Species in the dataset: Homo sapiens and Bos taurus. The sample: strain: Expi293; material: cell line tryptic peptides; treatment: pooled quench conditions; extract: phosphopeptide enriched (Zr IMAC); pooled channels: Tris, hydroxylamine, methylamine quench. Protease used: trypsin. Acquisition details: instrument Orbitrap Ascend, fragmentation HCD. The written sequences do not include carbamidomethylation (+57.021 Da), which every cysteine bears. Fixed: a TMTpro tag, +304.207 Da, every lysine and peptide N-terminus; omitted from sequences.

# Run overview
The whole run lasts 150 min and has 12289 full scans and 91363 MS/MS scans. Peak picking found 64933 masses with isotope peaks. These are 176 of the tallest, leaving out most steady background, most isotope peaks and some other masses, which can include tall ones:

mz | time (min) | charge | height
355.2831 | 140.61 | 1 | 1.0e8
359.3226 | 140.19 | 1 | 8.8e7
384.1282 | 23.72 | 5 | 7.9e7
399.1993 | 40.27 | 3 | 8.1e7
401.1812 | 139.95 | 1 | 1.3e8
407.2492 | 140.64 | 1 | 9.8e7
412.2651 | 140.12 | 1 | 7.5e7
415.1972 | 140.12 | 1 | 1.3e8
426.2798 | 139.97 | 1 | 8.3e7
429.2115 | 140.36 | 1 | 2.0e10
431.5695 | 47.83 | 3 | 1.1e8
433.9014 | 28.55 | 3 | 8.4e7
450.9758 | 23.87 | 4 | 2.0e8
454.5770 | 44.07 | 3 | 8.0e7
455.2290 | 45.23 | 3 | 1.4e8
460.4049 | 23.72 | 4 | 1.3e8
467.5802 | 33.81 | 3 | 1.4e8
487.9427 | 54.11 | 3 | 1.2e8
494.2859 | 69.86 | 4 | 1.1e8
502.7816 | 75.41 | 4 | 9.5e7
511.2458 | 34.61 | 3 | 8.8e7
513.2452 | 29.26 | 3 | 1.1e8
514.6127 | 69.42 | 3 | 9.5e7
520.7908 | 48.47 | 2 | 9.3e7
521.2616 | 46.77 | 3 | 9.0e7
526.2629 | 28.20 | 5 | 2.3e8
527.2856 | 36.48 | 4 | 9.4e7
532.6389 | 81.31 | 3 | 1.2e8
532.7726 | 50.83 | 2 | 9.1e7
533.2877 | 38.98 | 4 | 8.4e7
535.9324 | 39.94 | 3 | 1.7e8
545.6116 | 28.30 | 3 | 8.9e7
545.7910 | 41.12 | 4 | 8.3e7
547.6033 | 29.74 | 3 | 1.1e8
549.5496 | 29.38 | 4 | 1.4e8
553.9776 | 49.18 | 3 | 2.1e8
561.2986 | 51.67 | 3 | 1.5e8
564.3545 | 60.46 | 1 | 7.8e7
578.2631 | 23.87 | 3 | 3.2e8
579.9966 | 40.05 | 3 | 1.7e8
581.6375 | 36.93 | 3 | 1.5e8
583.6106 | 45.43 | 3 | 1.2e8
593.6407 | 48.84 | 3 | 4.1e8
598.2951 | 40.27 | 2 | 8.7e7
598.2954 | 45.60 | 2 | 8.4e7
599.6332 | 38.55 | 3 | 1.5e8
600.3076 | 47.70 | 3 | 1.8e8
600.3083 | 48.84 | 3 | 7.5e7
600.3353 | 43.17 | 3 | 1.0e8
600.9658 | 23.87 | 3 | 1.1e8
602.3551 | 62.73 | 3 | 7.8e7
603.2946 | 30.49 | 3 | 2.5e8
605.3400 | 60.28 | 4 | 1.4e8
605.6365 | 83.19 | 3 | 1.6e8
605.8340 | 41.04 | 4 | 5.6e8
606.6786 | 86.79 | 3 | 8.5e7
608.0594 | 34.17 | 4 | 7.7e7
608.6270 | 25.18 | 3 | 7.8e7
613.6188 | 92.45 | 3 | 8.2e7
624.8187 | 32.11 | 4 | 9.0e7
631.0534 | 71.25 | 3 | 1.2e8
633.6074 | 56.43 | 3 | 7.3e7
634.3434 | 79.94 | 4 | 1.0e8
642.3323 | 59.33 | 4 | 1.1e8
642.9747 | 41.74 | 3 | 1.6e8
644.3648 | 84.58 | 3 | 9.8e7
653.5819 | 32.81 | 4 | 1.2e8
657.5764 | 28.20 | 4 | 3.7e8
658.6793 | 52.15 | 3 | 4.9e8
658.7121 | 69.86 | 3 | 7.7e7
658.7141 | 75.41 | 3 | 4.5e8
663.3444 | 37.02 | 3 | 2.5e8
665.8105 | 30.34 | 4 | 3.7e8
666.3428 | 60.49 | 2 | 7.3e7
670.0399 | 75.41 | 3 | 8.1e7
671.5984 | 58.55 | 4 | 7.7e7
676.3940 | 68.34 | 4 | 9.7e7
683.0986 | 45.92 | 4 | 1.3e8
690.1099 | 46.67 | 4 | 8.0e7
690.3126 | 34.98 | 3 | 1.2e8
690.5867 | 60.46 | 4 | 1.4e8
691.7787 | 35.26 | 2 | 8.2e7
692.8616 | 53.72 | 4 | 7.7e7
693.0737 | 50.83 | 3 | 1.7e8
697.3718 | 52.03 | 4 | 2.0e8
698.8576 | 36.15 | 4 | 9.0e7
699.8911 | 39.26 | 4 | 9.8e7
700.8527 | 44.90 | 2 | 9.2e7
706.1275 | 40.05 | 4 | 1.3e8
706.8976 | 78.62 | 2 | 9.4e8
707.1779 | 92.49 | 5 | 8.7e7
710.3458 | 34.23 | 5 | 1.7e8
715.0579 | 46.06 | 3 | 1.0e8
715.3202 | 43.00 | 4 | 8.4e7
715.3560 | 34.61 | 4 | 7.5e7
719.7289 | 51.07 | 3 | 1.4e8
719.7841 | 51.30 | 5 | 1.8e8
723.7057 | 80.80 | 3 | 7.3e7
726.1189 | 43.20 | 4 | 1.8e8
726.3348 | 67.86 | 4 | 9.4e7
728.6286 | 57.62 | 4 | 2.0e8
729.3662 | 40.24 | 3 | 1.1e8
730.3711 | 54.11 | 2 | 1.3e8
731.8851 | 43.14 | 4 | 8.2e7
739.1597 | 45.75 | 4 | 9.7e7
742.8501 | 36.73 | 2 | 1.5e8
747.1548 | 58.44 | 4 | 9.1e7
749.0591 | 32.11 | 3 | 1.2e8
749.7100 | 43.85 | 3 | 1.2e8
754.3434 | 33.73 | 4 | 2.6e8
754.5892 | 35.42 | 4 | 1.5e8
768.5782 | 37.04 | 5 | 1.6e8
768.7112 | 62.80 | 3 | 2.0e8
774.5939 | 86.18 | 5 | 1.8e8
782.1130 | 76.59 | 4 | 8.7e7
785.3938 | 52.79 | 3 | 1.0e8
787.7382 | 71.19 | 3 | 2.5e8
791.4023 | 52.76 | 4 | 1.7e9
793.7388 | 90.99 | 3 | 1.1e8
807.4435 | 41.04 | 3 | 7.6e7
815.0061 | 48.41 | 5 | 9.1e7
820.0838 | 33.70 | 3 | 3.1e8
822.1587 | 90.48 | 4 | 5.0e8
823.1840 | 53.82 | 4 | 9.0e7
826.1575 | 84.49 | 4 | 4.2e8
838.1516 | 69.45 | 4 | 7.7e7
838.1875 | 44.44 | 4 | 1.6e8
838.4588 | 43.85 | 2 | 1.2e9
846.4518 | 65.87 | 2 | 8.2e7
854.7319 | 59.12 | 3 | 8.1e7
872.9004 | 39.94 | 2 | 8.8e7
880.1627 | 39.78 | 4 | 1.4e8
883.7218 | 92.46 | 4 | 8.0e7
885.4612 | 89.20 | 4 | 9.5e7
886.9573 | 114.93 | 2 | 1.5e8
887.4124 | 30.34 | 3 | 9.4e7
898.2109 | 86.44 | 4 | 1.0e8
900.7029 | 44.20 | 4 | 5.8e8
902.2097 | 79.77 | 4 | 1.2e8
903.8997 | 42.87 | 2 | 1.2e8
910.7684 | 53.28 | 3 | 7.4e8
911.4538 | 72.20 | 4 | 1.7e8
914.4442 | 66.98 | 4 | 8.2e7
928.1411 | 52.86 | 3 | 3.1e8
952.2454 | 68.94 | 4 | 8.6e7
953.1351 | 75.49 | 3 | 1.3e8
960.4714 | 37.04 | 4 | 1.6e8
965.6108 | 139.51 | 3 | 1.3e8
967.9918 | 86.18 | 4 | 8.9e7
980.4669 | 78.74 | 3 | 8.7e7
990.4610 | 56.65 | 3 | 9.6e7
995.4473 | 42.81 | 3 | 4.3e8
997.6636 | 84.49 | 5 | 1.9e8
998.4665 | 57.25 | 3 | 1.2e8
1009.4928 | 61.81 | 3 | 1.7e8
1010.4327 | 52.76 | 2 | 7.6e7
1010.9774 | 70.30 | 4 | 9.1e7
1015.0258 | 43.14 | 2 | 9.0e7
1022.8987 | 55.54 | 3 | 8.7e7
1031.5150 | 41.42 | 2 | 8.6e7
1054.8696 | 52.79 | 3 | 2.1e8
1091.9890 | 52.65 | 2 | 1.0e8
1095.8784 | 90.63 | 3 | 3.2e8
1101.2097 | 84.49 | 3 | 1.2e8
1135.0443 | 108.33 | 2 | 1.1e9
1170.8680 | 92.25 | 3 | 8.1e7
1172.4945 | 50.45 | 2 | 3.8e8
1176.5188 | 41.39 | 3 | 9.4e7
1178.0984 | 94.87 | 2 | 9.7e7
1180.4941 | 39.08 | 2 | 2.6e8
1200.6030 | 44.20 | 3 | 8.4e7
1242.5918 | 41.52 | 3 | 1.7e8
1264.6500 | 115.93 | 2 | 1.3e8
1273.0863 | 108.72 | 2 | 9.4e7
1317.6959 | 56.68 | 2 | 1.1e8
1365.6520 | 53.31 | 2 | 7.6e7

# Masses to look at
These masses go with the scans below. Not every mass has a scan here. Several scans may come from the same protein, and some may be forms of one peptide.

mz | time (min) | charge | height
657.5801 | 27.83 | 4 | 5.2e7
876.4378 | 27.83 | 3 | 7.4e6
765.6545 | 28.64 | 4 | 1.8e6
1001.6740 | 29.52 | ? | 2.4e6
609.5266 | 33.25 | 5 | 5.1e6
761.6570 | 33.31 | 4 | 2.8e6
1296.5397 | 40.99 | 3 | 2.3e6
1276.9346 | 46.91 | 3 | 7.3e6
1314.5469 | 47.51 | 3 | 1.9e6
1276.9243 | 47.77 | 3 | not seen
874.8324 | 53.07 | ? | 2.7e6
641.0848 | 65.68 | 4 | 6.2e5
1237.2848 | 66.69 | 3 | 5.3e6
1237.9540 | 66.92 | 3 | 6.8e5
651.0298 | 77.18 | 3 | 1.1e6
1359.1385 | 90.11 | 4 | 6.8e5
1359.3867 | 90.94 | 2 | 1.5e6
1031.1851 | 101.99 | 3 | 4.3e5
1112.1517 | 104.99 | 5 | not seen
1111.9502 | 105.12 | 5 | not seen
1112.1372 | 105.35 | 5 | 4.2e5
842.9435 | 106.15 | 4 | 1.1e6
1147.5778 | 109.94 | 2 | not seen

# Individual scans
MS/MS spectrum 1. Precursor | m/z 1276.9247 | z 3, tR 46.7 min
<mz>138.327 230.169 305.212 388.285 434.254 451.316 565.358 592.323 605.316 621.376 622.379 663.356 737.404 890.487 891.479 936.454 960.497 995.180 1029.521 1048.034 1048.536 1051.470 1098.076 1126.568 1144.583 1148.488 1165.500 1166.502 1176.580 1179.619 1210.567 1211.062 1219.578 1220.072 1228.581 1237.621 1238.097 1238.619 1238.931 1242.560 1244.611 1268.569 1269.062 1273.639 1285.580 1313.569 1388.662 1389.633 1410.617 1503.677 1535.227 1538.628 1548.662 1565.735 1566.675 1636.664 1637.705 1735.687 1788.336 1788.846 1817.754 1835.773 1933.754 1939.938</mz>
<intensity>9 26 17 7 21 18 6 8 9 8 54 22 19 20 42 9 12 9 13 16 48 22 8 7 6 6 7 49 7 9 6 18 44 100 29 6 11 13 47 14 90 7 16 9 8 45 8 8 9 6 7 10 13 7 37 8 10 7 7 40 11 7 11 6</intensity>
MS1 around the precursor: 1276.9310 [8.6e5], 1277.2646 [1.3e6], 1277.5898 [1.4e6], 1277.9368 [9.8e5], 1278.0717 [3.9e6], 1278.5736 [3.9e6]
Rank 1: GSS(+79.97)EQAESDNMDVPPEDDSKEGAGEQK
Confidence: long shot
Runners-up: GS(+79.97)SEQAESDNMDVPPEDDSKEGAGEQK - long shot; GSSEQAES(+79.97)DNMDVPPEDDSKEGAGEQK - long shot
The peaks do not settle the modification site.
Fragment assignments under the best match:
451.316 y(1)
305.212 cleaved tag
1048.034 y(14) 2+

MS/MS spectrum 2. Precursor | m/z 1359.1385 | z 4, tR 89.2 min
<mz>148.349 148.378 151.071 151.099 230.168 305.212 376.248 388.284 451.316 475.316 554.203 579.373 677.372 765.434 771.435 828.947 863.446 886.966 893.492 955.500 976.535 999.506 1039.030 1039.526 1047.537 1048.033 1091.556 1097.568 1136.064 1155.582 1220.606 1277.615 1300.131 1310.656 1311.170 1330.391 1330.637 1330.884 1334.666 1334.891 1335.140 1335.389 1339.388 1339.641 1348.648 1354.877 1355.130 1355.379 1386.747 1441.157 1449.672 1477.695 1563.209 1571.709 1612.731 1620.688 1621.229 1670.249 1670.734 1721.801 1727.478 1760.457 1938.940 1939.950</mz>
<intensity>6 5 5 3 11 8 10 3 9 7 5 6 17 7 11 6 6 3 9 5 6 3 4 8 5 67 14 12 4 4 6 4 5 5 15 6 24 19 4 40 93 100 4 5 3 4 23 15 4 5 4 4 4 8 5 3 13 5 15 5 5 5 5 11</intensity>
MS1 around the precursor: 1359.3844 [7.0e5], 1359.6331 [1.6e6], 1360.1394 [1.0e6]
Rank 1: AVSDWIDEQEKGSS(+79.97)EQAESDNMDVPPEDDSKEGAGEQK
Confidence: long shot
Runners-up: AVSDWIDEQEKGSSEQAES(+79.97)DNMDVPPEDDSKEGAGEQK - long shot; AVSDWIDEQEKGS(+79.97)SEQAESDNMDVPPEDDSKEGAGEQK - long shot
The peaks do not settle the modification site.
Fragment assignments under the best match:
1335.140 y(19) 2+
1048.033 y(14) 2+
1330.637 b(9)-H2O
677.372 b(4)
1091.556 b(7)
1621.229 b(24)-H3PO4 2+
1097.568 y(15) 2+
771.435 y(9) 2+
376.248 b(1)
893.492 y(6)
451.316 y(1)
305.212 cleaved tag
1571.709 b(23)-H3PO4 2+
1039.526 y(14)-NH3 2+
765.434 y(4)
475.316 b(2)
828.947 y(10) 2+
579.373 y(2)
863.446 b(5)
1220.606 b(8)
976.535 b(6)
1670.249 b(24) 2+
955.500 b(11) 2+
554.203 int(PPEDD)
1039.030 y(14)-H2O 2+
1277.615 y(18) 2+
1477.695 b(10)
1354.877 precursor-NH3 4+
999.506 y(13) 2+
1348.648 b(9)
1620.688 b(23) 2+

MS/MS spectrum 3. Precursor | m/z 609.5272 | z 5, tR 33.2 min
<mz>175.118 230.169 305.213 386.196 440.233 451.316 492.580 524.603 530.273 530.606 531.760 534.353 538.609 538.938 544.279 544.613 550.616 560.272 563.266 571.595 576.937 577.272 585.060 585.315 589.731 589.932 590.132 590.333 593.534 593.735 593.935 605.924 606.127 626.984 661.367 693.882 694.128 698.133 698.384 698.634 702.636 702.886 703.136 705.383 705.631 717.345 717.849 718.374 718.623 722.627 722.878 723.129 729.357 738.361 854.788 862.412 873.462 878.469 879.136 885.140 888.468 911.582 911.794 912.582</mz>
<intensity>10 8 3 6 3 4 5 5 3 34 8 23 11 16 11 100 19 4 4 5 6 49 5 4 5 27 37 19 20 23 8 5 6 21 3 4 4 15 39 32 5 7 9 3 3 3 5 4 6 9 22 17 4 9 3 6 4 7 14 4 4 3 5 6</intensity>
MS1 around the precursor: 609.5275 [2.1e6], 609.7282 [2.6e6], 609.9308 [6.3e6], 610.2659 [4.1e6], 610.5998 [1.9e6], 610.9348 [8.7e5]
Rank 1: RPMEEDGEEKS(+79.97)PSKK
Confidence: very likely
Runners-up: RPMEEDGEEKSPS(+79.97)KK - long shot
The peaks do not settle the modification site.
Fragment assignments under the best match:
590.132 precursor-H3PO4 5+ iso1
589.932 precursor-H3PO4 5+
534.353 y(4) 2+
590.333 precursor-H3PO4 5+ iso2
531.760 b(6) 2+
606.127 precursor-NH3 5+
605.924 precursor-H2O 5+
451.316 y(1)
560.272 b(7) 2+
305.213 cleaved tag
661.367 y(9) 3+

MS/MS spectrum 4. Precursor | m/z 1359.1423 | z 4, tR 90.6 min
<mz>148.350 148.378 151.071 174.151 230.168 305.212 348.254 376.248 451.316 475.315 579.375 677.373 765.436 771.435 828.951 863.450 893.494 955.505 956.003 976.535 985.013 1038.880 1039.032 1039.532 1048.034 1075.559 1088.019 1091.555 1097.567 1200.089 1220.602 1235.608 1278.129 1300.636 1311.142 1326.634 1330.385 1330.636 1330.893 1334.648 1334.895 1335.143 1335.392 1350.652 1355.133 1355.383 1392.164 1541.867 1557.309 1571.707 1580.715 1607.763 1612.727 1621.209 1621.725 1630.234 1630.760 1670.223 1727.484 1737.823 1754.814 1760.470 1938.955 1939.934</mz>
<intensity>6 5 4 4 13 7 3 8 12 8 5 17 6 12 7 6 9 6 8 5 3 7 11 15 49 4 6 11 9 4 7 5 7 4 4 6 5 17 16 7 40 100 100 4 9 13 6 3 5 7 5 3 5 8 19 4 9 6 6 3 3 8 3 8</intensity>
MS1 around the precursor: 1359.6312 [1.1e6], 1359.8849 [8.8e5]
Rank 1: AVSDWIDEQEKGSSEQAES(+79.97)DNMDVPPEDDSKEGAGEQK
Confidence: long shot
Runners-up: AVSDWIDEQEKGSS(+79.97)EQAESDNMDVPPEDDSKEGAGEQK - long shot; AVSDWIDEQEKGS(+79.97)SEQAESDNMDVPPEDDSKEGAGEQK - long shot
The peaks do not settle the modification site.
Fragment assignments under the best match:
1335.143 y(19) 2+
1048.034 y(14) 2+
1334.895 precursor-H3PO4 4+ iso1
677.373 b(4)
1330.636 b(9)-H2O
1039.532 y(14)-H2O 2+ iso1
451.316 y(1)
771.435 y(9) 2+
1091.555 b(7)
1039.032 y(14)-H2O 2+
1097.567 y(15) 2+
893.494 y(6)
475.315 b(2)
376.248 b(1)
956.003 b(11) 2+ iso1
828.951 y(10) 2+
1334.648 precursor-H3PO4 4+
305.212 cleaved tag
1220.602 b(8)
1571.707 b(23)-H3PO4 2+
765.436 y(4)
863.450 b(5)
1670.223 b(24) 2+
1326.634 y(19)-NH3 2+
955.505 b(11) 2+
579.375 y(2)
976.535 b(6)
348.254 a(1)
1541.867 y(9)

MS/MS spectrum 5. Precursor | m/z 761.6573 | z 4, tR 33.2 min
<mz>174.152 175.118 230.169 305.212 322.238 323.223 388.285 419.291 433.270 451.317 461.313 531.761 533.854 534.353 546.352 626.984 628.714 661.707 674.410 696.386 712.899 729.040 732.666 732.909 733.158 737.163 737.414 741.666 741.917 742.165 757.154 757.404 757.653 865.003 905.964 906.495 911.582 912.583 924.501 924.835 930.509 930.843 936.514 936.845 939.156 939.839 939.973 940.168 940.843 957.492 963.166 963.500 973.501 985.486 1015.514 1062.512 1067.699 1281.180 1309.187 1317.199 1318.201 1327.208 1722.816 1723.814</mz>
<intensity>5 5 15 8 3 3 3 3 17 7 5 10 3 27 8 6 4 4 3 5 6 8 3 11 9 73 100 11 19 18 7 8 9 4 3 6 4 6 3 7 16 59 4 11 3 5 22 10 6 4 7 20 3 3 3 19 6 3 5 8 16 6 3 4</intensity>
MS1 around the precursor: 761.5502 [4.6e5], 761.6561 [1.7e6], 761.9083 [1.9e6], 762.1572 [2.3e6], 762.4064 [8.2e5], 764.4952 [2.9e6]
The same neutral mass as scan 3, at another charge and at about the same time. Shared peaks include scan 3's b(6) 2+, y(1) and y(4) 2+.
Rank 1: RPMEEDGEEKS(+79.97)PSKK
Confidence: very likely
Runners-up: nothing close
Fragment assignments:
737.414 precursor-H3PO4 4+ iso1
737.163 precursor-H3PO4 4+
534.353 y(4) 2+
939.973 b(11)-H3PO4 2+
1062.512 b(6)
531.761 b(6) 2+
757.653 precursor-NH3 4+ iso1
757.404 precursor-NH3 4+
305.212 cleaved tag
757.154 precursor-H2O 4+
451.317 y(1)
1067.699 y(4)
461.313 b(1)

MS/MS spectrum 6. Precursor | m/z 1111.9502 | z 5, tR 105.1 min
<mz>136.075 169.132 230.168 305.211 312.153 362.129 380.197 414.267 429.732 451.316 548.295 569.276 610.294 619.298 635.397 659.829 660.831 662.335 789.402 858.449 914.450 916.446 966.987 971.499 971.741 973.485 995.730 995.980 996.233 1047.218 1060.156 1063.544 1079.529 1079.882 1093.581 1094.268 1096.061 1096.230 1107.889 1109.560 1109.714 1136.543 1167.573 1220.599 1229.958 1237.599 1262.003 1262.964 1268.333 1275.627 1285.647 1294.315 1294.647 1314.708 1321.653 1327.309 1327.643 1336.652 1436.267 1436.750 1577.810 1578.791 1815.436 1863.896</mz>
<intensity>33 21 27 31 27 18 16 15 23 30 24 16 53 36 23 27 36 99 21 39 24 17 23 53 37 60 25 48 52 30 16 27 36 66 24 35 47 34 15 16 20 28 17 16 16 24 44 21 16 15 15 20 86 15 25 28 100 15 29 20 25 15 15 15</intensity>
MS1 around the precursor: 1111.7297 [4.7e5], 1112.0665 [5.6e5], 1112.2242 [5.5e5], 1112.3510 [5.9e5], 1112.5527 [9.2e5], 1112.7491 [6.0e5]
Rank 1: NENPVDYTVQIPPSTTYAIT(+79.97)PMKRPMEEDGEEKS(+79.97)PSK
Confidence: long shot
Runners-up: NENPVDYTVQIPPS(+79.97)TTYAITPMKRPMEEDGEEKS(+79.97)PSK - long shot; NENPVDYTVQIPPST(+79.97)TYAITPMKRPMEEDGEEKS(+79.97)PSK - long shot; NENPVDYTVQIPPSTT(+79.97)YAITPMKRPMEEDGEEKS(+79.97)PSK - long shot
The peaks do not settle the modification site.
Fragment assignments under the best match:
662.335 b(3)
1294.647 y(25) 3+
973.485 b(6)
858.449 b(5)
136.075 imm(Y)
305.211 cleaved tag
451.316 y(1)
1136.543 b(7)
312.153 int(PVD)
1577.810 b(11)
1237.599 b(8)
548.295 b(2)
635.397 y(3)
1336.652 b(9)

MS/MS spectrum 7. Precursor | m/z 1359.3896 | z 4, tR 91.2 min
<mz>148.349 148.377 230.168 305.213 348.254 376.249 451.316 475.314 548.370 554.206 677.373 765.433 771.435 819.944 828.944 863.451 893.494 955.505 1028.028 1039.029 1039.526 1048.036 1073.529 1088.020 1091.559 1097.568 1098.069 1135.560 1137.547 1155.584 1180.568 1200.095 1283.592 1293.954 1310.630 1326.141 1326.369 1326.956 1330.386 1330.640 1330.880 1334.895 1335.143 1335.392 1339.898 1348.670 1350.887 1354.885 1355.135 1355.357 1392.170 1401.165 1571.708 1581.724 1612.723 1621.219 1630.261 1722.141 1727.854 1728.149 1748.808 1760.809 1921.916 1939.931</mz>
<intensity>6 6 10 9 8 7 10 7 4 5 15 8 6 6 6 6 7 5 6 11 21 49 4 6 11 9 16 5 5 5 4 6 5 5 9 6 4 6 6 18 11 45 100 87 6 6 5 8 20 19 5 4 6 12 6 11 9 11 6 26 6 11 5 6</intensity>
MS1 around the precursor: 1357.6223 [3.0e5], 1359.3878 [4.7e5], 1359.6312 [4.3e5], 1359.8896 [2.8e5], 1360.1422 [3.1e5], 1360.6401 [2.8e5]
Rank 1: AVSDWIDEQEKGSSEQAES(+79.97)DNMDVPPEDDSKEGAGEQK via the M+1 peak
Confidence: toss-up
Runners-up: AVSDWIDEQEKGSS(+79.97)EQAESDNMDVPPEDDSKEGAGEQK via the M+1 peak - long shot; AVSDWIDEQEKGS(+79.97)SEQAESDNMDVPPEDDSKEGAGEQK via the M+1 peak - long shot
The peaks do not settle the modification site.
Fragment assignments under the best match:
1335.143 y(19) 2+
1048.036 y(14) 2+
1039.526 y(14)-NH3 2+
1355.135 precursor-NH3 4+ iso1
1330.640 b(9)-H2O
1098.069 y(15) 2+ iso1
677.373 b(4)
1039.029 y(14)-H2O 2+
1091.559 b(7)
451.316 y(1)
305.213 cleaved tag
1097.568 y(15) 2+
348.254 a(1)
1354.885 precursor-NH3 4+
765.433 y(4)
475.314 b(2)
893.494 y(6)
376.249 b(1)
1326.141 y(19)-H2O 2+
828.944 y(10) 2+
771.435 y(9) 2+
863.451 b(5)
819.944 y(10)-H2O 2+
1348.670 b(9)
1571.708 b(23)-H3PO4 2+
1135.560 b(15) 2+
554.206 int(PPEDD)
955.505 b(11) 2+

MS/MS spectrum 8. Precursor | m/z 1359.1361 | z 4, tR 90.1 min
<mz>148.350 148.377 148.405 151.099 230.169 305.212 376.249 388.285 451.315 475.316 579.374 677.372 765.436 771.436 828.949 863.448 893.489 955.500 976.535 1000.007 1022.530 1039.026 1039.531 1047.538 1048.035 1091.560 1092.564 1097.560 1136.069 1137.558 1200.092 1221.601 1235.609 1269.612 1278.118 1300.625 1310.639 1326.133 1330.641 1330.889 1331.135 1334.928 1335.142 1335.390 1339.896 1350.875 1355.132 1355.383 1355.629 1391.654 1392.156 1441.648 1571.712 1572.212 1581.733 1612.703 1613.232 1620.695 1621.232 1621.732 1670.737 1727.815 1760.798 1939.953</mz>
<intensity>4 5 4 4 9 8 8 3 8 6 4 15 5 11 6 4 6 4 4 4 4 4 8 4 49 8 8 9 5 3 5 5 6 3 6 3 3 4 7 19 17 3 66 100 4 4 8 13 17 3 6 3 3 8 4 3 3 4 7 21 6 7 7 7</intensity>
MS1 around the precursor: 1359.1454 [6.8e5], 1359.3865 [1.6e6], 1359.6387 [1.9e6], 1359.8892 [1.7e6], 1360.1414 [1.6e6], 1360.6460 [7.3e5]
Rank 1: AVSDWIDEQEKGSS(+79.97)EQAESDNMDVPPEDDSKEGAGEQK
Confidence: long shot
Runners-up: AVSDWIDEQEKGS(+79.97)SEQAESDNMDVPPEDDSKEGAGEQK - long shot; AVSDWIDEQEKGSSEQAES(+79.97)DNMDVPPEDDSKEGAGEQK - long shot
The peaks do not settle the modification site.
Fragment assignments under the best match:
1335.142 y(19) 2+
1048.035 y(14) 2+
1621.732 b(24)-H3PO4 2+ iso1
677.372 b(4)
771.436 y(9) 2+
1097.560 y(15) 2+
1039.531 y(14)-NH3 2+
305.212 cleaved tag
451.315 y(1)
1092.564 b(7) iso1
1572.212 b(23)-H3PO4 2+ iso1
1091.560 b(7)
376.249 b(1)
1621.232 b(24)-H3PO4 2+
1330.641 b(9)-H2O
893.489 y(6)
1392.156 b(20)-H3PO4 2+ iso1
828.949 y(10) 2+
475.316 b(2)
765.436 y(4)
579.374 y(2)
976.535 b(6)
1022.530 y(7)
863.448 b(5)
955.500 b(11) 2+
1620.695 b(23) 2+
1326.133 y(19)-H2O 2+
1039.026 y(14)-H2O 2+
1571.712 b(23)-H3PO4 2+
1391.654 b(20)-H3PO4 2+

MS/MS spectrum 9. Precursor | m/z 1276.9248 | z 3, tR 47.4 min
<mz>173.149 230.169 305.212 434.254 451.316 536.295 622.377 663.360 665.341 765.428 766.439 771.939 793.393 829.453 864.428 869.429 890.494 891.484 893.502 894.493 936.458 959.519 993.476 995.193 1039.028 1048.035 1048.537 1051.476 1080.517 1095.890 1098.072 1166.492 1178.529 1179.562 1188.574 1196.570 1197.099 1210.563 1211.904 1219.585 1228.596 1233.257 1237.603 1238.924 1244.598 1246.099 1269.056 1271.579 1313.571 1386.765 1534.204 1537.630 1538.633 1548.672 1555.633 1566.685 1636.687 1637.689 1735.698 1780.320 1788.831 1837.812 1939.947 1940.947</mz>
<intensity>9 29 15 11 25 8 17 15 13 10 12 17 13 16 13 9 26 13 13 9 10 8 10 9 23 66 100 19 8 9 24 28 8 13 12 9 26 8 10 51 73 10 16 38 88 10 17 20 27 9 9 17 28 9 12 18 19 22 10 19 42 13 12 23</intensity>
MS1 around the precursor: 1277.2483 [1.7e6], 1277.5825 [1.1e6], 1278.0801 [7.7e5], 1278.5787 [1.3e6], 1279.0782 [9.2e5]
Rank 1: GSSEQAES(+79.97)DNMDVPPEDDSKEGAGEQK
Confidence: very likely
Runners-up: nothing close
Fragment assignments:
1048.537 y(14) 2+ iso1
1048.035 y(14) 2+
1538.633 b(12)-H3PO4 iso1
451.316 y(1)
1039.028 y(14)-H2O 2+
1637.689 b(13)-H3PO4 iso1
1636.687 b(13)-H3PO4
1537.630 b(12)-H3PO4
305.212 cleaved tag
864.428 b(6)
893.502 y(6)
793.393 b(5)
665.341 b(4)
765.428 y(4)
993.476 b(7)
536.295 b(3)

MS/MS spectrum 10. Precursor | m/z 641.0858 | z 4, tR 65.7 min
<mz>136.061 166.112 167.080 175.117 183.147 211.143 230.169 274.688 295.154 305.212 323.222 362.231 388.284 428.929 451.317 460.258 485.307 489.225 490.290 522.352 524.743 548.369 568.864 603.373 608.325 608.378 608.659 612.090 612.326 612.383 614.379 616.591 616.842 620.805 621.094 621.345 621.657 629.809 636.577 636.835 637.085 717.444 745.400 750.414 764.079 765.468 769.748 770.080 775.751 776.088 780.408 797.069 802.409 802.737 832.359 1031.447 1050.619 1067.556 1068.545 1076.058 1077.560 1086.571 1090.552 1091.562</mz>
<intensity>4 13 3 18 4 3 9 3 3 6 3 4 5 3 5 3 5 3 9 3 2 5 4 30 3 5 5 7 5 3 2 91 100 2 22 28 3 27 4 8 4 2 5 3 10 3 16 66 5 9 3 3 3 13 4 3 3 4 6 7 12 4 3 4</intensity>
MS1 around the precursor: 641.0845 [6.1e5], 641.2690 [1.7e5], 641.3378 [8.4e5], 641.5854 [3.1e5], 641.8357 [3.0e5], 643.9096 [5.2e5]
Rank 1: GQLTKS(+79.97)PLAQMEEERR
Confidence: near certain
Runners-up: nothing close
Fragment assignments:
616.842 precursor-H3PO4 4+ iso1
616.591 precursor-H3PO4 4+
603.373 b(3)
629.809 y(10) 2+
175.117 y(1)
166.112 y(2) 2+
490.290 b(2)
636.835 precursor-NH3 4+
305.212 cleaved tag
637.085 precursor-NH3 4+ iso1
568.864 b(5) 2+
362.231 b(1)
636.577 precursor-H2O 4+
832.359 y(6)-NH3
460.258 y(3)
1031.447 y(8)-NH3
295.154 y(4) 2+
489.225 y(7) 2+
620.805 y(10)-H2O 2+
524.743 y(8) 2+

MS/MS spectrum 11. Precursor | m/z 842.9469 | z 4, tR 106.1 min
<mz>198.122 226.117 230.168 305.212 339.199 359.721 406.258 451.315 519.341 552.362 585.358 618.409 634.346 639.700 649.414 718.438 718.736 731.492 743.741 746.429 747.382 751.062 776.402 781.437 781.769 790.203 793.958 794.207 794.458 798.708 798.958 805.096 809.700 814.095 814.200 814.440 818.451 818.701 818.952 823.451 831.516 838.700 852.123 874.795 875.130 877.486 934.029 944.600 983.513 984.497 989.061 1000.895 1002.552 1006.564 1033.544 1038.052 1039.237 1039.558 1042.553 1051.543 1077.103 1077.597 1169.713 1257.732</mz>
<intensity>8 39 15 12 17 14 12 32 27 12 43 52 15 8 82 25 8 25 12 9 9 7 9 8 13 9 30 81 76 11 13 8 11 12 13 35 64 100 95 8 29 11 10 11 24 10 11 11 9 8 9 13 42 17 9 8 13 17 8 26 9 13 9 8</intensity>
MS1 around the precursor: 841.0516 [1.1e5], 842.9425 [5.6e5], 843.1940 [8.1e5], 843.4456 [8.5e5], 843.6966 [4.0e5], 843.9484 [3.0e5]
Rank 1: TLVITST(+79.97)PASPNRELHPQLLS(+79.97)PTK
Confidence: long shot
Runners-up: TLVITS(+79.97)TPASPNRELHPQLLS(+79.97)PTK - long shot; TLVIT(+79.97)STPASPNRELHPQLLS(+79.97)PTK - long shot; TLVITSTPAS(+79.97)PNRELHPQLLS(+79.97)PTK - long shot
The peaks do not settle the modification site.
Fragment assignments under the best match:
818.701 precursor-H3PO4 4+ iso1
818.952 precursor-H3PO4 4+ iso2
649.414 y(3)
818.451 precursor-H3PO4 4+
618.409 b(3)
585.358 y(8)-H3PO4 2+
1002.552 b(16)-H3PO4 2+
226.117 int(PQ)
451.315 y(1)
831.516 y(5)-H3PO4
519.341 b(2)
1051.543 b(16) 2+
718.438 y(4)-H3PO4
731.492 b(4)
339.199 int(PQL)
634.346 y(8) 2+
359.721 y(4)-H3PO4 2+
305.212 cleaved tag
814.095 b(19) 3+
552.362 y(2)
406.258 b(1)
944.600 y(6)-H3PO4
934.029 b(15)-H3PO4 2+
877.486 b(14)-H3PO4 2+
776.402 b(18) 3+
1169.713 y(8)-H3PO4
747.382 int(PNRELH)
198.122 int(PQ-CO)
1257.732 b(10)-H3PO4

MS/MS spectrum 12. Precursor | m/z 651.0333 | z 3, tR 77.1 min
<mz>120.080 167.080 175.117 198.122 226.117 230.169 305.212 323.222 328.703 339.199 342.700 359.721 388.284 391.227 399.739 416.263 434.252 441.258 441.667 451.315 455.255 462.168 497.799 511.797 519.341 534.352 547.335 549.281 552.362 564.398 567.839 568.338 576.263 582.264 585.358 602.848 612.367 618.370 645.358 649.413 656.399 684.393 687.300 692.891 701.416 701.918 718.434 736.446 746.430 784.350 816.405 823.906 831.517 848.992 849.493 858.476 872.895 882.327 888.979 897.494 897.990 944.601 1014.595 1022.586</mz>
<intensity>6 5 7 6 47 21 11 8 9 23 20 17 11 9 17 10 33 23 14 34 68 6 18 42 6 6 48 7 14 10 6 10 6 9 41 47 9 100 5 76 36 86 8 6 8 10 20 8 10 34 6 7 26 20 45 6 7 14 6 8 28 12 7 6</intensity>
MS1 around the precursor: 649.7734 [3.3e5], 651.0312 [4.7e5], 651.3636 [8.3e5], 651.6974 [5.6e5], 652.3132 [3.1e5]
Rank 1: ELHPQLLS(+79.97)PTK
Confidence: near certain
Runners-up: nothing close
Fragment assignments:
618.370 precursor-H3PO4 3+
684.393 b(3)
649.413 y(3)
455.255 b(5) 2+
547.335 b(2)
602.848 b(8)-H3PO4 2+
226.117 int(PQ)
511.797 b(6) 2+
585.358 y(8)-H3PO4 2+
656.399 a(3)
451.315 y(1)
434.252 b(1)
831.517 y(5)-H3PO4
339.199 int(PQL)
718.434 y(4)-H3PO4
342.700 b(3) 2+
359.721 y(4)-H3PO4 2+
552.362 y(2)
944.601 y(6)-H3PO4
305.212 cleaved tag
416.263 y(5)-H3PO4 2+
568.338 b(7) 2+
391.227 b(4) 2+
519.341 a(2)
198.122 int(PQ-CO)
816.405 y(4)
534.352 y(2)-H2O
1022.586 b(6)
645.358 precursor-NH3 3+

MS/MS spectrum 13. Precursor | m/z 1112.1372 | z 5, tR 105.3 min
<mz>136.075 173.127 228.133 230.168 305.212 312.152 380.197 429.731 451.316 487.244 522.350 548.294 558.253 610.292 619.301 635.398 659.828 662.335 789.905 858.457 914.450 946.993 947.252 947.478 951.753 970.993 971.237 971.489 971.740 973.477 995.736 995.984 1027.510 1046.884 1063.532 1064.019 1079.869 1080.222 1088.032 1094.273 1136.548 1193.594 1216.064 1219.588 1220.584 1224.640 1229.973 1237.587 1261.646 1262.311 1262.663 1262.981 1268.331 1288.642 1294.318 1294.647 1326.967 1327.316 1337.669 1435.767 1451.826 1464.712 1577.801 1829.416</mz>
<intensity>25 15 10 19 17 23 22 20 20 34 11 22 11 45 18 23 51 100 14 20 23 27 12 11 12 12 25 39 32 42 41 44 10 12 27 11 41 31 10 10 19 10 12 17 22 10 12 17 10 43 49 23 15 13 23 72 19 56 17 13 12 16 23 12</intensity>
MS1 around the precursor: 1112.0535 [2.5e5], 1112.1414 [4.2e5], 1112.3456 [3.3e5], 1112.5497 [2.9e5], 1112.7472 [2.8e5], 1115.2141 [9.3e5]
Rank 1: NENPVDYTVQIPPSTTYAIT(+79.97)PMKRPMEEDGEEKS(+79.97)PSK via the M+1 peak
Confidence: long shot
Runners-up: NENPVDYTVQIPPS(+79.97)TTYAITPMKRPMEEDGEEKS(+79.97)PSK via the M+1 peak - long shot; NENPVDYTVQIPPST(+79.97)TYAITPMKRPMEEDGEEKS(+79.97)PSK via the M+1 peak - long shot; NENPVDYTVQIPPSTT(+79.97)YAITPMKRPMEEDGEEKS(+79.97)PSK via the M+1 peak - long shot
The peaks do not settle the modification site.
Fragment assignments under the best match:
662.335 b(3)
973.477 b(6)
136.075 imm(Y)
1577.801 b(11)
312.152 int(PVD)
635.398 y(3)
1220.584 b(8)-H2O iso1
548.294 b(2)
451.316 y(1)
858.457 b(5)
1136.548 b(7)
1326.967 y(26) 3+
305.212 cleaved tag
1237.587 b(8)
1219.588 b(8)-H2O
1464.712 b(10)
1451.826 y(8)-H3PO4

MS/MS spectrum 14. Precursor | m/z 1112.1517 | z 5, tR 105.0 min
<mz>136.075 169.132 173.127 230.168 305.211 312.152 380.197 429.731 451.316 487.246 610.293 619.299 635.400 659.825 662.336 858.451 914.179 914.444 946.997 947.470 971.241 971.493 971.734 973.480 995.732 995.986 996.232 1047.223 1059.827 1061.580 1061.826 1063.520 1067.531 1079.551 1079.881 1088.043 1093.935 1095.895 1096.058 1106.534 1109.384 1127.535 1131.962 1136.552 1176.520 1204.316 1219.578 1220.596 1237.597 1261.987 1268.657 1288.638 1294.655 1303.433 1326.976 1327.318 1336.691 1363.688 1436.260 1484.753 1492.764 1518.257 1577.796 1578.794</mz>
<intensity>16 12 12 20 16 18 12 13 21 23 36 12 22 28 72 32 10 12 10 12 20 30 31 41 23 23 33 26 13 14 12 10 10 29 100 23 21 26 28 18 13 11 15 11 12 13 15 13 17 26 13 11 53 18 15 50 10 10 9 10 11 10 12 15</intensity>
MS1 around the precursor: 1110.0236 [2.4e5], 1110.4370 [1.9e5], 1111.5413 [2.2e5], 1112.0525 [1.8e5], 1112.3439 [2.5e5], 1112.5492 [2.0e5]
Rank 1: NENPVDYTVQIPPSTTYAIT(+79.97)PMKRPMEEDGEEKS(+79.97)PSK via the M+1 peak
Confidence: long shot
Runners-up: NENPVDYTVQIPPS(+79.97)TTYAITPMKRPMEEDGEEKS(+79.97)PSK via the M+1 peak - long shot; NENPVDYTVQIPPST(+79.97)TYAITPMKRPMEEDGEEKS(+79.97)PSK via the M+1 peak - long shot; NENPVDYTVQIPPSTT(+79.97)YAITPMKRPMEEDGEEKS(+79.97)PSK via the M+1 peak - long shot
The peaks do not settle the modification site.
Fragment assignments under the best match:
662.336 b(3)
1327.318 y(26) 3+ iso1
973.480 b(6)
858.451 b(5)
635.400 y(3)
451.316 y(1)
312.152 int(PVD)
1237.597 b(8)
305.211 cleaved tag
136.075 imm(Y)
1578.794 b(11) iso1
1326.976 y(26) 3+
1219.578 b(8)-H2O
1577.796 b(11)
1492.764 y(7)
1136.552 b(7)

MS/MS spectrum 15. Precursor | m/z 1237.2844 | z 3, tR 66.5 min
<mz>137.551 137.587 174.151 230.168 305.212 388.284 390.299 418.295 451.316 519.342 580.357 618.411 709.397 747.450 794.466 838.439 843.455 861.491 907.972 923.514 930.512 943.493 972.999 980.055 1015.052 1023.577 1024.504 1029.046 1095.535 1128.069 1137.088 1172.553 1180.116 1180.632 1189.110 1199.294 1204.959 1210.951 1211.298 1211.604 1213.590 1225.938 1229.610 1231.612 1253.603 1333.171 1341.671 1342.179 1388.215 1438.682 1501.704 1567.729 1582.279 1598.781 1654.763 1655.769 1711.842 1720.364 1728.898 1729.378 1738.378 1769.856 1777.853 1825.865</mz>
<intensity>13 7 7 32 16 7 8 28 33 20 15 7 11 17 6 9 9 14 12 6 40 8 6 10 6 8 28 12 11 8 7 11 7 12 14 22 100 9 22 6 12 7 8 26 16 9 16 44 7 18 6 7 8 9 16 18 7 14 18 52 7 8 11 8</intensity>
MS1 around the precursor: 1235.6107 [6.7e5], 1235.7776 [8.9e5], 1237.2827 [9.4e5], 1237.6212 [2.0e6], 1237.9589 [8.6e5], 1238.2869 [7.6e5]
Rank 1: LTVENS(+79.97)PKQEAGISEGQGTAGEEEEK
Confidence: near certain
Runners-up: nothing close
Fragment assignments:
1342.179 y(20) 2+ iso1
930.512 b(6)-H3PO4
451.316 y(1)
418.295 b(1)
1024.504 y(6)
1231.612 precursor-NH3 3+
519.342 b(2)
1655.769 y(13) iso1
1438.682 y(11)
747.450 b(4)
305.212 cleaved tag
1654.763 y(13)
1253.603 y(9)
1341.671 y(20) 2+
580.357 y(2)
861.491 b(5)
907.972 b(10) 2+
709.397 y(3)
1095.535 y(7)
1333.171 y(20)-NH3 2+
843.455 b(9) 2+
838.439 y(4)
390.299 a(1)
1128.069 b(15)-NH3 2+
943.493 b(11) 2+
1567.729 y(12)
618.411 b(3)
1180.116 b(17)-H3PO4 2+
794.466 b(9)-H3PO4 2+

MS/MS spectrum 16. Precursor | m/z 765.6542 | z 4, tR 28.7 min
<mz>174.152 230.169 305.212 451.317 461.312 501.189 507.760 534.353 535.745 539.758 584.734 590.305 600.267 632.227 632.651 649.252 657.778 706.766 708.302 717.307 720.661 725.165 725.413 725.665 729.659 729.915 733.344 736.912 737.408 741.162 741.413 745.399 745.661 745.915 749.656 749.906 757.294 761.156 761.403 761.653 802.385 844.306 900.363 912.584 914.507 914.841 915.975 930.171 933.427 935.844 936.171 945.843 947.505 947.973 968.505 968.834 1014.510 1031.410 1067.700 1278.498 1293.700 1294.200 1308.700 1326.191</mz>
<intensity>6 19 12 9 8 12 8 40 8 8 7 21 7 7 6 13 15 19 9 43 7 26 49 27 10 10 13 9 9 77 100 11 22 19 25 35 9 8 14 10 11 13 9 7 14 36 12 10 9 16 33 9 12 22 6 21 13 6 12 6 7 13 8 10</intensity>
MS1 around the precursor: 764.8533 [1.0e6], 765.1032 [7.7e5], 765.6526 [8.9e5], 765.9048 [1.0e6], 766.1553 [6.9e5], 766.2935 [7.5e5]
Relative to scan 5, this peptide measures about 15.99 Da heavier. Recurring here: that scan's b(1), y(1), y(4) and y(4) 2+. Moved by the same mass, divided by the ion's charge: that scan's b(6) 2+ to 539.758.
Rank 1: RPM(+15.99)EEDGEEKS(+79.97)PSKK
Confidence: very likely
Runners-up: nothing close
Fragment assignments:
741.413 precursor-H3PO4 4+ iso1
741.162 precursor-H3PO4 4+
534.353 y(4) 2+
749.906 precursor-CH4SO 4+ iso1
749.656 precursor-CH4SO 4+
947.973 b(11)-H3PO4 2+
761.403 precursor-NH3 4+
1014.510 b(6)-CH4SO
1067.700 y(4)
305.212 cleaved tag
761.653 precursor-NH3 4+ iso1
451.317 y(1)
461.312 b(1)
539.758 b(6) 2+
761.156 precursor-H2O 4+

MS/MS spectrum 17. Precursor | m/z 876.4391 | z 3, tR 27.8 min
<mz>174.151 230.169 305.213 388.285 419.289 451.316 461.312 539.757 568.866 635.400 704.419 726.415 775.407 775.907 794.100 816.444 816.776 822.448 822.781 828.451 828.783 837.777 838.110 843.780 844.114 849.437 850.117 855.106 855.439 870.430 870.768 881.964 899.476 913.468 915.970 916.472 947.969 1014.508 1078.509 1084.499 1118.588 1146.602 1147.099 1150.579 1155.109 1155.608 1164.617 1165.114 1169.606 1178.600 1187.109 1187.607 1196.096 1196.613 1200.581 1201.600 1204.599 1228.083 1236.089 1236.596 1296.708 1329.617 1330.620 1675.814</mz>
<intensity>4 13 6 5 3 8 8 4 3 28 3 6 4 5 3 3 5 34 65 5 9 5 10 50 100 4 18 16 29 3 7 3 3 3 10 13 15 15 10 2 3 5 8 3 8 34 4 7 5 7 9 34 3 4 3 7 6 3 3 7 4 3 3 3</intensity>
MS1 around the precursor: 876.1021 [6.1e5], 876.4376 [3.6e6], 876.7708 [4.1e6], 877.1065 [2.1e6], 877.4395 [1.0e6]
Against scan 16, the neutral mass is about 432.29 Da lighter. The peaks in common include scan 16's b(1), b(6) 2+ and y(1). Shifted by that mass: that scan's y(4) to 635.400 (y(3) here).
Rank 1: RPM(+15.99)EEDGEEKS(+79.97)PSK
Confidence: very likely
Runners-up: nothing close
Fragment assignments:
844.114 precursor-H3PO4 3+ iso1
843.780 precursor-H3PO4 3+
855.439 precursor-CH4SO 3+ iso1
635.400 y(3)
855.106 precursor-CH4SO 3+
947.969 b(11)-H3PO4 2+
1014.508 b(6)-CH4SO
1078.509 b(6)
461.312 b(1)
451.316 y(1)
870.768 precursor-NH3 3+
726.415 y(8)-H3PO4 2+
305.213 cleaved tag
775.907 y(8) 2+ iso1
775.407 y(8) 2+
539.757 b(6) 2+
704.419 y(4)-H3PO4
870.430 precursor-H2O 3+
568.866 y(5)-H3PO4 2+
1330.620 b(9)-CH4SO iso1
1329.617 b(9)-CH4SO

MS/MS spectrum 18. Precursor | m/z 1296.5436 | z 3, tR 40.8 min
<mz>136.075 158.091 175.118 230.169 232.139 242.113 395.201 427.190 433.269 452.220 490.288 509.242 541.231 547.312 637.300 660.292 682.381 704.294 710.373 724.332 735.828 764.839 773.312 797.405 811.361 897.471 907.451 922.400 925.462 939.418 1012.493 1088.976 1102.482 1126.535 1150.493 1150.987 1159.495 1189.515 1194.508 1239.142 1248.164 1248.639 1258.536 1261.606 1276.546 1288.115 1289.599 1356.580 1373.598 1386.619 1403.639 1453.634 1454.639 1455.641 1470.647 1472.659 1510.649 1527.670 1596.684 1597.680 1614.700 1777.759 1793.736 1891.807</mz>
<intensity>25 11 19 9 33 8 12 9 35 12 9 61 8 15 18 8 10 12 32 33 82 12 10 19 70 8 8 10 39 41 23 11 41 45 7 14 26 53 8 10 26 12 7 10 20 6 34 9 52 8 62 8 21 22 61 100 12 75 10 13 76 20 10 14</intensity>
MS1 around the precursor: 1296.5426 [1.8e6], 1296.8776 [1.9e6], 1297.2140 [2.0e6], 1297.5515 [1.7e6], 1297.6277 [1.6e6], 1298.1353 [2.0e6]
Rank 1: QGGYSQSNYNS(+79.97)PGSGQNYSGPPSSYQSSQGGYGR
Confidence: very likely
Runners-up: nothing close
Fragment assignments:
1472.659 b(11)-H3PO4
735.828 y(14) 2+
1614.700 y(16)
1527.670 y(15)
811.361 y(8)
1403.639 b(10)
509.242 y(5)
1470.647 y(14)
1189.515 y(11)
1373.598 y(13)
1126.535 b(8)
939.418 y(9)
1102.482 y(10)
925.462 b(6)
433.269 b(1)
1289.599 b(9)
232.139 y(2)
724.332 y(7)
710.373 b(4)
1159.495 y(23) 2+
136.075 imm(Y)
1012.493 b(7)
1777.759 y(17)
1276.546 y(12)
797.405 b(5)
175.118 y(1)
637.300 y(6)
547.312 b(3)
1891.807 y(18)
1150.987 y(23)-NH3 2+
1597.680 y(16)-NH3
452.220 y(4)
395.201 y(3)
1510.649 y(15)-NH3
158.091 y(1)-NH3
1793.736 b(14)-H2O
682.381 a(4)
1596.684 y(16)-H2O
1261.606 a(9)
922.400 y(9)-NH3
1356.580 y(13)-NH3
490.288 b(2)
427.190 int(PGSGQ)
541.231 int(PGSGQN)
897.471 a(6)
1453.634 y(14)-NH3
1386.619 b(10)-NH3
907.451 b(6)-H2O
660.292 int(PPSSYQ)
242.113 int(PGS)
1258.536 y(12)-H2O
1150.493 y(23)-H2O 2+

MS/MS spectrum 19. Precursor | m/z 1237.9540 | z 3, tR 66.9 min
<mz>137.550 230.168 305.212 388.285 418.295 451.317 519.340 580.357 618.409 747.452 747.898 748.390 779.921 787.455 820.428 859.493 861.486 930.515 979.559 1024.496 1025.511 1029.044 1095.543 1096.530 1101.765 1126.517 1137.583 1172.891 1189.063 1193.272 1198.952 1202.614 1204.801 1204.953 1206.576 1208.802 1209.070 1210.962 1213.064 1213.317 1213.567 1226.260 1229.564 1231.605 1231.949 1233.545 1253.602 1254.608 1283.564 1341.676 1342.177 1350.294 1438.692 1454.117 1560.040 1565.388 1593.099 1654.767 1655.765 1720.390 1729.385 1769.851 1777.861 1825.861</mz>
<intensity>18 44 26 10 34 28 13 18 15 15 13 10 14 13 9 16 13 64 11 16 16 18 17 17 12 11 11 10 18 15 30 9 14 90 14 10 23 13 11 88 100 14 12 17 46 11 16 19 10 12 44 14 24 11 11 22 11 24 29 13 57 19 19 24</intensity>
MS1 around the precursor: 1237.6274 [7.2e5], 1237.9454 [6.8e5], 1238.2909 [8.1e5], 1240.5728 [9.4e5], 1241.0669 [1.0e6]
Rank 1: LTVENS(+79.97)PKQEAGISEGQGTAGEEEEK via the M+2 peak
Confidence: near certain
Runners-up: nothing close
Fragment assignments:
930.515 b(6)-H3PO4
1231.949 precursor-NH3 3+ iso1
1342.177 y(20) 2+ iso1
418.295 b(1)
1655.765 y(13) iso1
451.317 y(1)
305.212 cleaved tag
1438.692 y(11)
1654.767 y(13)
1254.608 y(9) iso1
580.357 y(2)
1095.543 y(7)
1231.605 precursor-NH3 3+
1024.496 y(6)
1253.602 y(9)
618.409 b(3)
747.452 b(4)
519.340 b(2)
861.486 b(5)
787.455 int(PKQE)
1341.676 y(20) 2+
979.559 b(13)-H3PO4 2+
820.428 y(4)-H2O

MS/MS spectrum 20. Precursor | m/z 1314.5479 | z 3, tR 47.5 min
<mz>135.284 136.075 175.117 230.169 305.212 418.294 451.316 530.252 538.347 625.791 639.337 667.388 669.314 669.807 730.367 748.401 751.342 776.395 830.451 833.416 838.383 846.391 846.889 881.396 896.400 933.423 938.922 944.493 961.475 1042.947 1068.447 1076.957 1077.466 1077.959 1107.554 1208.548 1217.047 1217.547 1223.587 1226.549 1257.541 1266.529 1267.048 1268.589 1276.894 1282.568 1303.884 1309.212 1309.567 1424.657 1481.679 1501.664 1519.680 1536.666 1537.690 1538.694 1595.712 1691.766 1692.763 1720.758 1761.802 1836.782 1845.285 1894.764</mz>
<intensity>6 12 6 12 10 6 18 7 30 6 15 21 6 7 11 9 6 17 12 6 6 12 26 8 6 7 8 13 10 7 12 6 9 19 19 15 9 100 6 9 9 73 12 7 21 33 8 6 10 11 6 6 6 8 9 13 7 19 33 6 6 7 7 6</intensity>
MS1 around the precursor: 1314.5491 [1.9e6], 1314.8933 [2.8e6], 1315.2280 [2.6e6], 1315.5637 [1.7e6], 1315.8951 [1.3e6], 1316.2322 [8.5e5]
Rank 1: GYNHGQGSYSYSNSYNS(+79.97)PGGGGGSDYNYESK
Confidence: long shot
Runners-up: GYNHGQGS(+79.97)YSYSNSYNSPGGGGGSDYNYESK - long shot; GYNHGQGSYS(+79.97)YSNSYNSPGGGGGSDYNYESK - long shot; GYNHGQGSYSYSNS(+79.97)YNSPGGGGGSDYNYESK - long shot
The peaks do not settle the modification site.
Fragment assignments under the best match:
1692.763 y(14) iso1
538.347 y(2)
667.388 y(3)
1691.766 y(14)
1107.554 y(6)
1077.959 b(17)-H3PO4 2+ iso2
451.316 y(1)
776.395 b(4)
639.337 b(3)
944.493 y(5)
1538.694 y(12) iso1
846.391 y(14) 2+
830.451 y(4)
136.075 imm(Y)
1068.447 y(17) 2+
961.475 b(6)
305.212 cleaved tag
1077.466 b(17)-H3PO4 2+ iso1
1537.690 y(12)
748.401 a(4)
1268.589 b(9)
1501.664 b(11)-NH3
1076.957 b(17)-H3PO4 2+
625.791 b(9)-H2O 2+
833.416 b(5)
669.314 b(10)-H2O 2+
1519.680 y(12)-H2O

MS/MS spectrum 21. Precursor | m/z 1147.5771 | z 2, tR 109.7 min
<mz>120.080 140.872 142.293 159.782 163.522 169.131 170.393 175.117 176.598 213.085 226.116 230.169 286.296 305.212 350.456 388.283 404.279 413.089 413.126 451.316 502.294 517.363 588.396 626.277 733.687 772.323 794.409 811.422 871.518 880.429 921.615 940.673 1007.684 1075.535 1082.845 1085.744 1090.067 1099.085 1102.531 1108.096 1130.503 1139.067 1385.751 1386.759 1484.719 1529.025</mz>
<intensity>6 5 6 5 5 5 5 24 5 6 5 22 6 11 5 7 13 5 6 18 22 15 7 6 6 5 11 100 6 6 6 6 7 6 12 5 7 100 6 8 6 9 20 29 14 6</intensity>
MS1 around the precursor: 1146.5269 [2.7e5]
Rank 1: VLAGETLS(+79.97)VNDPPDVLDR
Confidence: toss-up
Runners-up: VLAGET(+79.97)LSVNDPPDVLDR - toss-up
The peaks do not settle the modification site.
Fragment assignments under the best match:
811.422 y(7)
1386.759 b(11)-H3PO4 iso1
175.117 y(1)
502.294 y(4)
1385.751 b(11)-H3PO4
517.363 b(2)
404.279 b(1)
305.212 cleaved tag
1139.067 precursor-NH3 2+
588.396 b(3)

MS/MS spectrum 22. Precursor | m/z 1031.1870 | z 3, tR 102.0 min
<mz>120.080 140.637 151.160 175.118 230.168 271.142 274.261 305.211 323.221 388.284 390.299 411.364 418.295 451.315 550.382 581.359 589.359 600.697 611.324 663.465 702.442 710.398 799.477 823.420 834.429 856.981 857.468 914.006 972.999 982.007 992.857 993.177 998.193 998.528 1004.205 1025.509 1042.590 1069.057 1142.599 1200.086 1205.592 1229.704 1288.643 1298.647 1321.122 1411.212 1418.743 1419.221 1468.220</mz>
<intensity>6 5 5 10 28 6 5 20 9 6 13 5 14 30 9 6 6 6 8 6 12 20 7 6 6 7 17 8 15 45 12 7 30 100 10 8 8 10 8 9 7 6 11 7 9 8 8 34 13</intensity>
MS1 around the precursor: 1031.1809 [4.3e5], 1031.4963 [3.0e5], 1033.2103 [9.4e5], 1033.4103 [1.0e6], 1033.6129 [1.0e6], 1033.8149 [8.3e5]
Rank 1: IYEFPET(+79.97)DDEEEN(+0.98)KLVK
Confidence: toss-up
Runners-up: IYEFPET(+79.97)DDEEENKLVK via the M+1 peak - long shot
A deamidated peptide is hard to tell from a heavier isotope of the unmodified one.
Fragment assignments under the best match:
998.528 precursor-H3PO4 3+
451.315 y(1)
710.398 b(3)
305.211 cleaved tag
857.468 b(4)
418.295 b(1)
390.299 a(1)
1288.643 y(16)-H3PO4 2+
1069.057 y(13)-H3PO4 2+
1321.122 b(16) 2+
550.382 y(2)
1142.599 y(14)-H3PO4 2+
1025.509 precursor-NH3 3+
856.981 y(9) 2+
799.477 y(8) 2+
120.080 imm(F)
663.465 y(3)
581.359 b(2)

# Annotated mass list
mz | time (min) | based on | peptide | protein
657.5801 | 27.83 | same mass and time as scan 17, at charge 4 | RPM(+15.99)EEDGEEKS(+79.97)PSK | ILF3
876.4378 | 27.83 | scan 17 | RPM(+15.99)EEDGEEKS(+79.97)PSK | ILF3
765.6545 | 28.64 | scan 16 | RPM(+15.99)EEDGEEKS(+79.97)PSKK | ILF3
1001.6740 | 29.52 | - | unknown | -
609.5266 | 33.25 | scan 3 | RPMEEDGEEKS(+79.97)PSKK (site uncertain) | ILF3
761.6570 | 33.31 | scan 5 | RPMEEDGEEKS(+79.97)PSKK | ILF3
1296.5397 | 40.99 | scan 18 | QGGYSQSNYNS(+79.97)PGSGQNYSGPPSSYQSSQGGYGR | ILF3
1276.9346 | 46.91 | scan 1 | GSS(+79.97)EQAESDNMDVPPEDDSKEGAGEQK (only a guess) | ILF3, if the peptide is right
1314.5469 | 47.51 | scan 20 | GYNHGQGSYSYSNSYNS(+79.97)PGGGGGSDYNYESK (site uncertain) | ILF3
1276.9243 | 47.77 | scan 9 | GSSEQAES(+79.97)DNMDVPPEDDSKEGAGEQK | ILF3
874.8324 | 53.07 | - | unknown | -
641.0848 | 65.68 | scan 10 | GQLTKS(+79.97)PLAQMEEERR | SEPTIN7
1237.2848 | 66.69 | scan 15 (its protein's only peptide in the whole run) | LTVENS(+79.97)PKQEAGISEGQGTAGEEEEK | DENR (rests on one peptide)
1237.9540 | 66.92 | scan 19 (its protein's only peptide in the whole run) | LTVENS(+79.97)PKQEAGISEGQGTAGEEEEK via the M+2 peak | DENR (rests on one peptide)
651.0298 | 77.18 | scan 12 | ELHPQLLS(+79.97)PTK | RAB3IL1
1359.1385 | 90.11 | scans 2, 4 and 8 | AVSDWIDEQEKGSSEQAES(+79.97)DNMDVPPEDDSKEGAGEQK (site uncertain) | ILF3
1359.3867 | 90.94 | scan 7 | AVSDWIDEQEKGSSEQAES(+79.97)DNMDVPPEDDSKEGAGEQK via the M+1 peak (site uncertain) | ILF3
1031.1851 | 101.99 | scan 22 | IYEFPET(+79.97)DDEEEN(+0.98)KLVK (uncertain) | SEPTIN7
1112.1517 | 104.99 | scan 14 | NENPVDYTVQIPPSTTYAIT(+79.97)PMKRPMEEDGEEKS(+79.97)PSK via the M+1 peak (only a guess) | ILF3, if the peptide is right
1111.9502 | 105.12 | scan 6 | NENPVDYTVQIPPSTTYAIT(+79.97)PMKRPMEEDGEEKS(+79.97)PSK (only a guess) | ILF3, if the peptide is right
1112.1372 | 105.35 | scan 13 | NENPVDYTVQIPPSTTYAIT(+79.97)PMKRPMEEDGEEKS(+79.97)PSK via the M+1 peak (only a guess) | ILF3, if the peptide is right
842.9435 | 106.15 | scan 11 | TLVITST(+79.97)PASPNRELHPQLLS(+79.97)PTK (site uncertain) | RAB3IL1
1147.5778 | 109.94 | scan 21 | VLAGETLS(+79.97)VNDPPDVLDR (site uncertain) | ILF3

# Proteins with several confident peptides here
- Scans 2, 3, 4, 5, 7, 8, 9, 16, 17, 18, 20 and 21: 7 peptides of Interleukin enhancer-binding factor 3 (ILF3, Q12906). These scans cover residues 44-81, 183-200, 372-386, 776-806 and 850-883 of its 894 residues. Scans 1, 6, 13 and 14 may belong here too.
- Scans 10 and 22: 2 peptides of Septin-7 (SEPTIN7, Q16181). These scans cover residues 222-238 and 329-344 of its 437 residues.
- Scans 11 and 12: 2 peptides of Guanine nucleotide exchange factor for Rab-3A (RAB3IL1, Q8TBN0). These scans cover residues 159-182 of its 382 residues.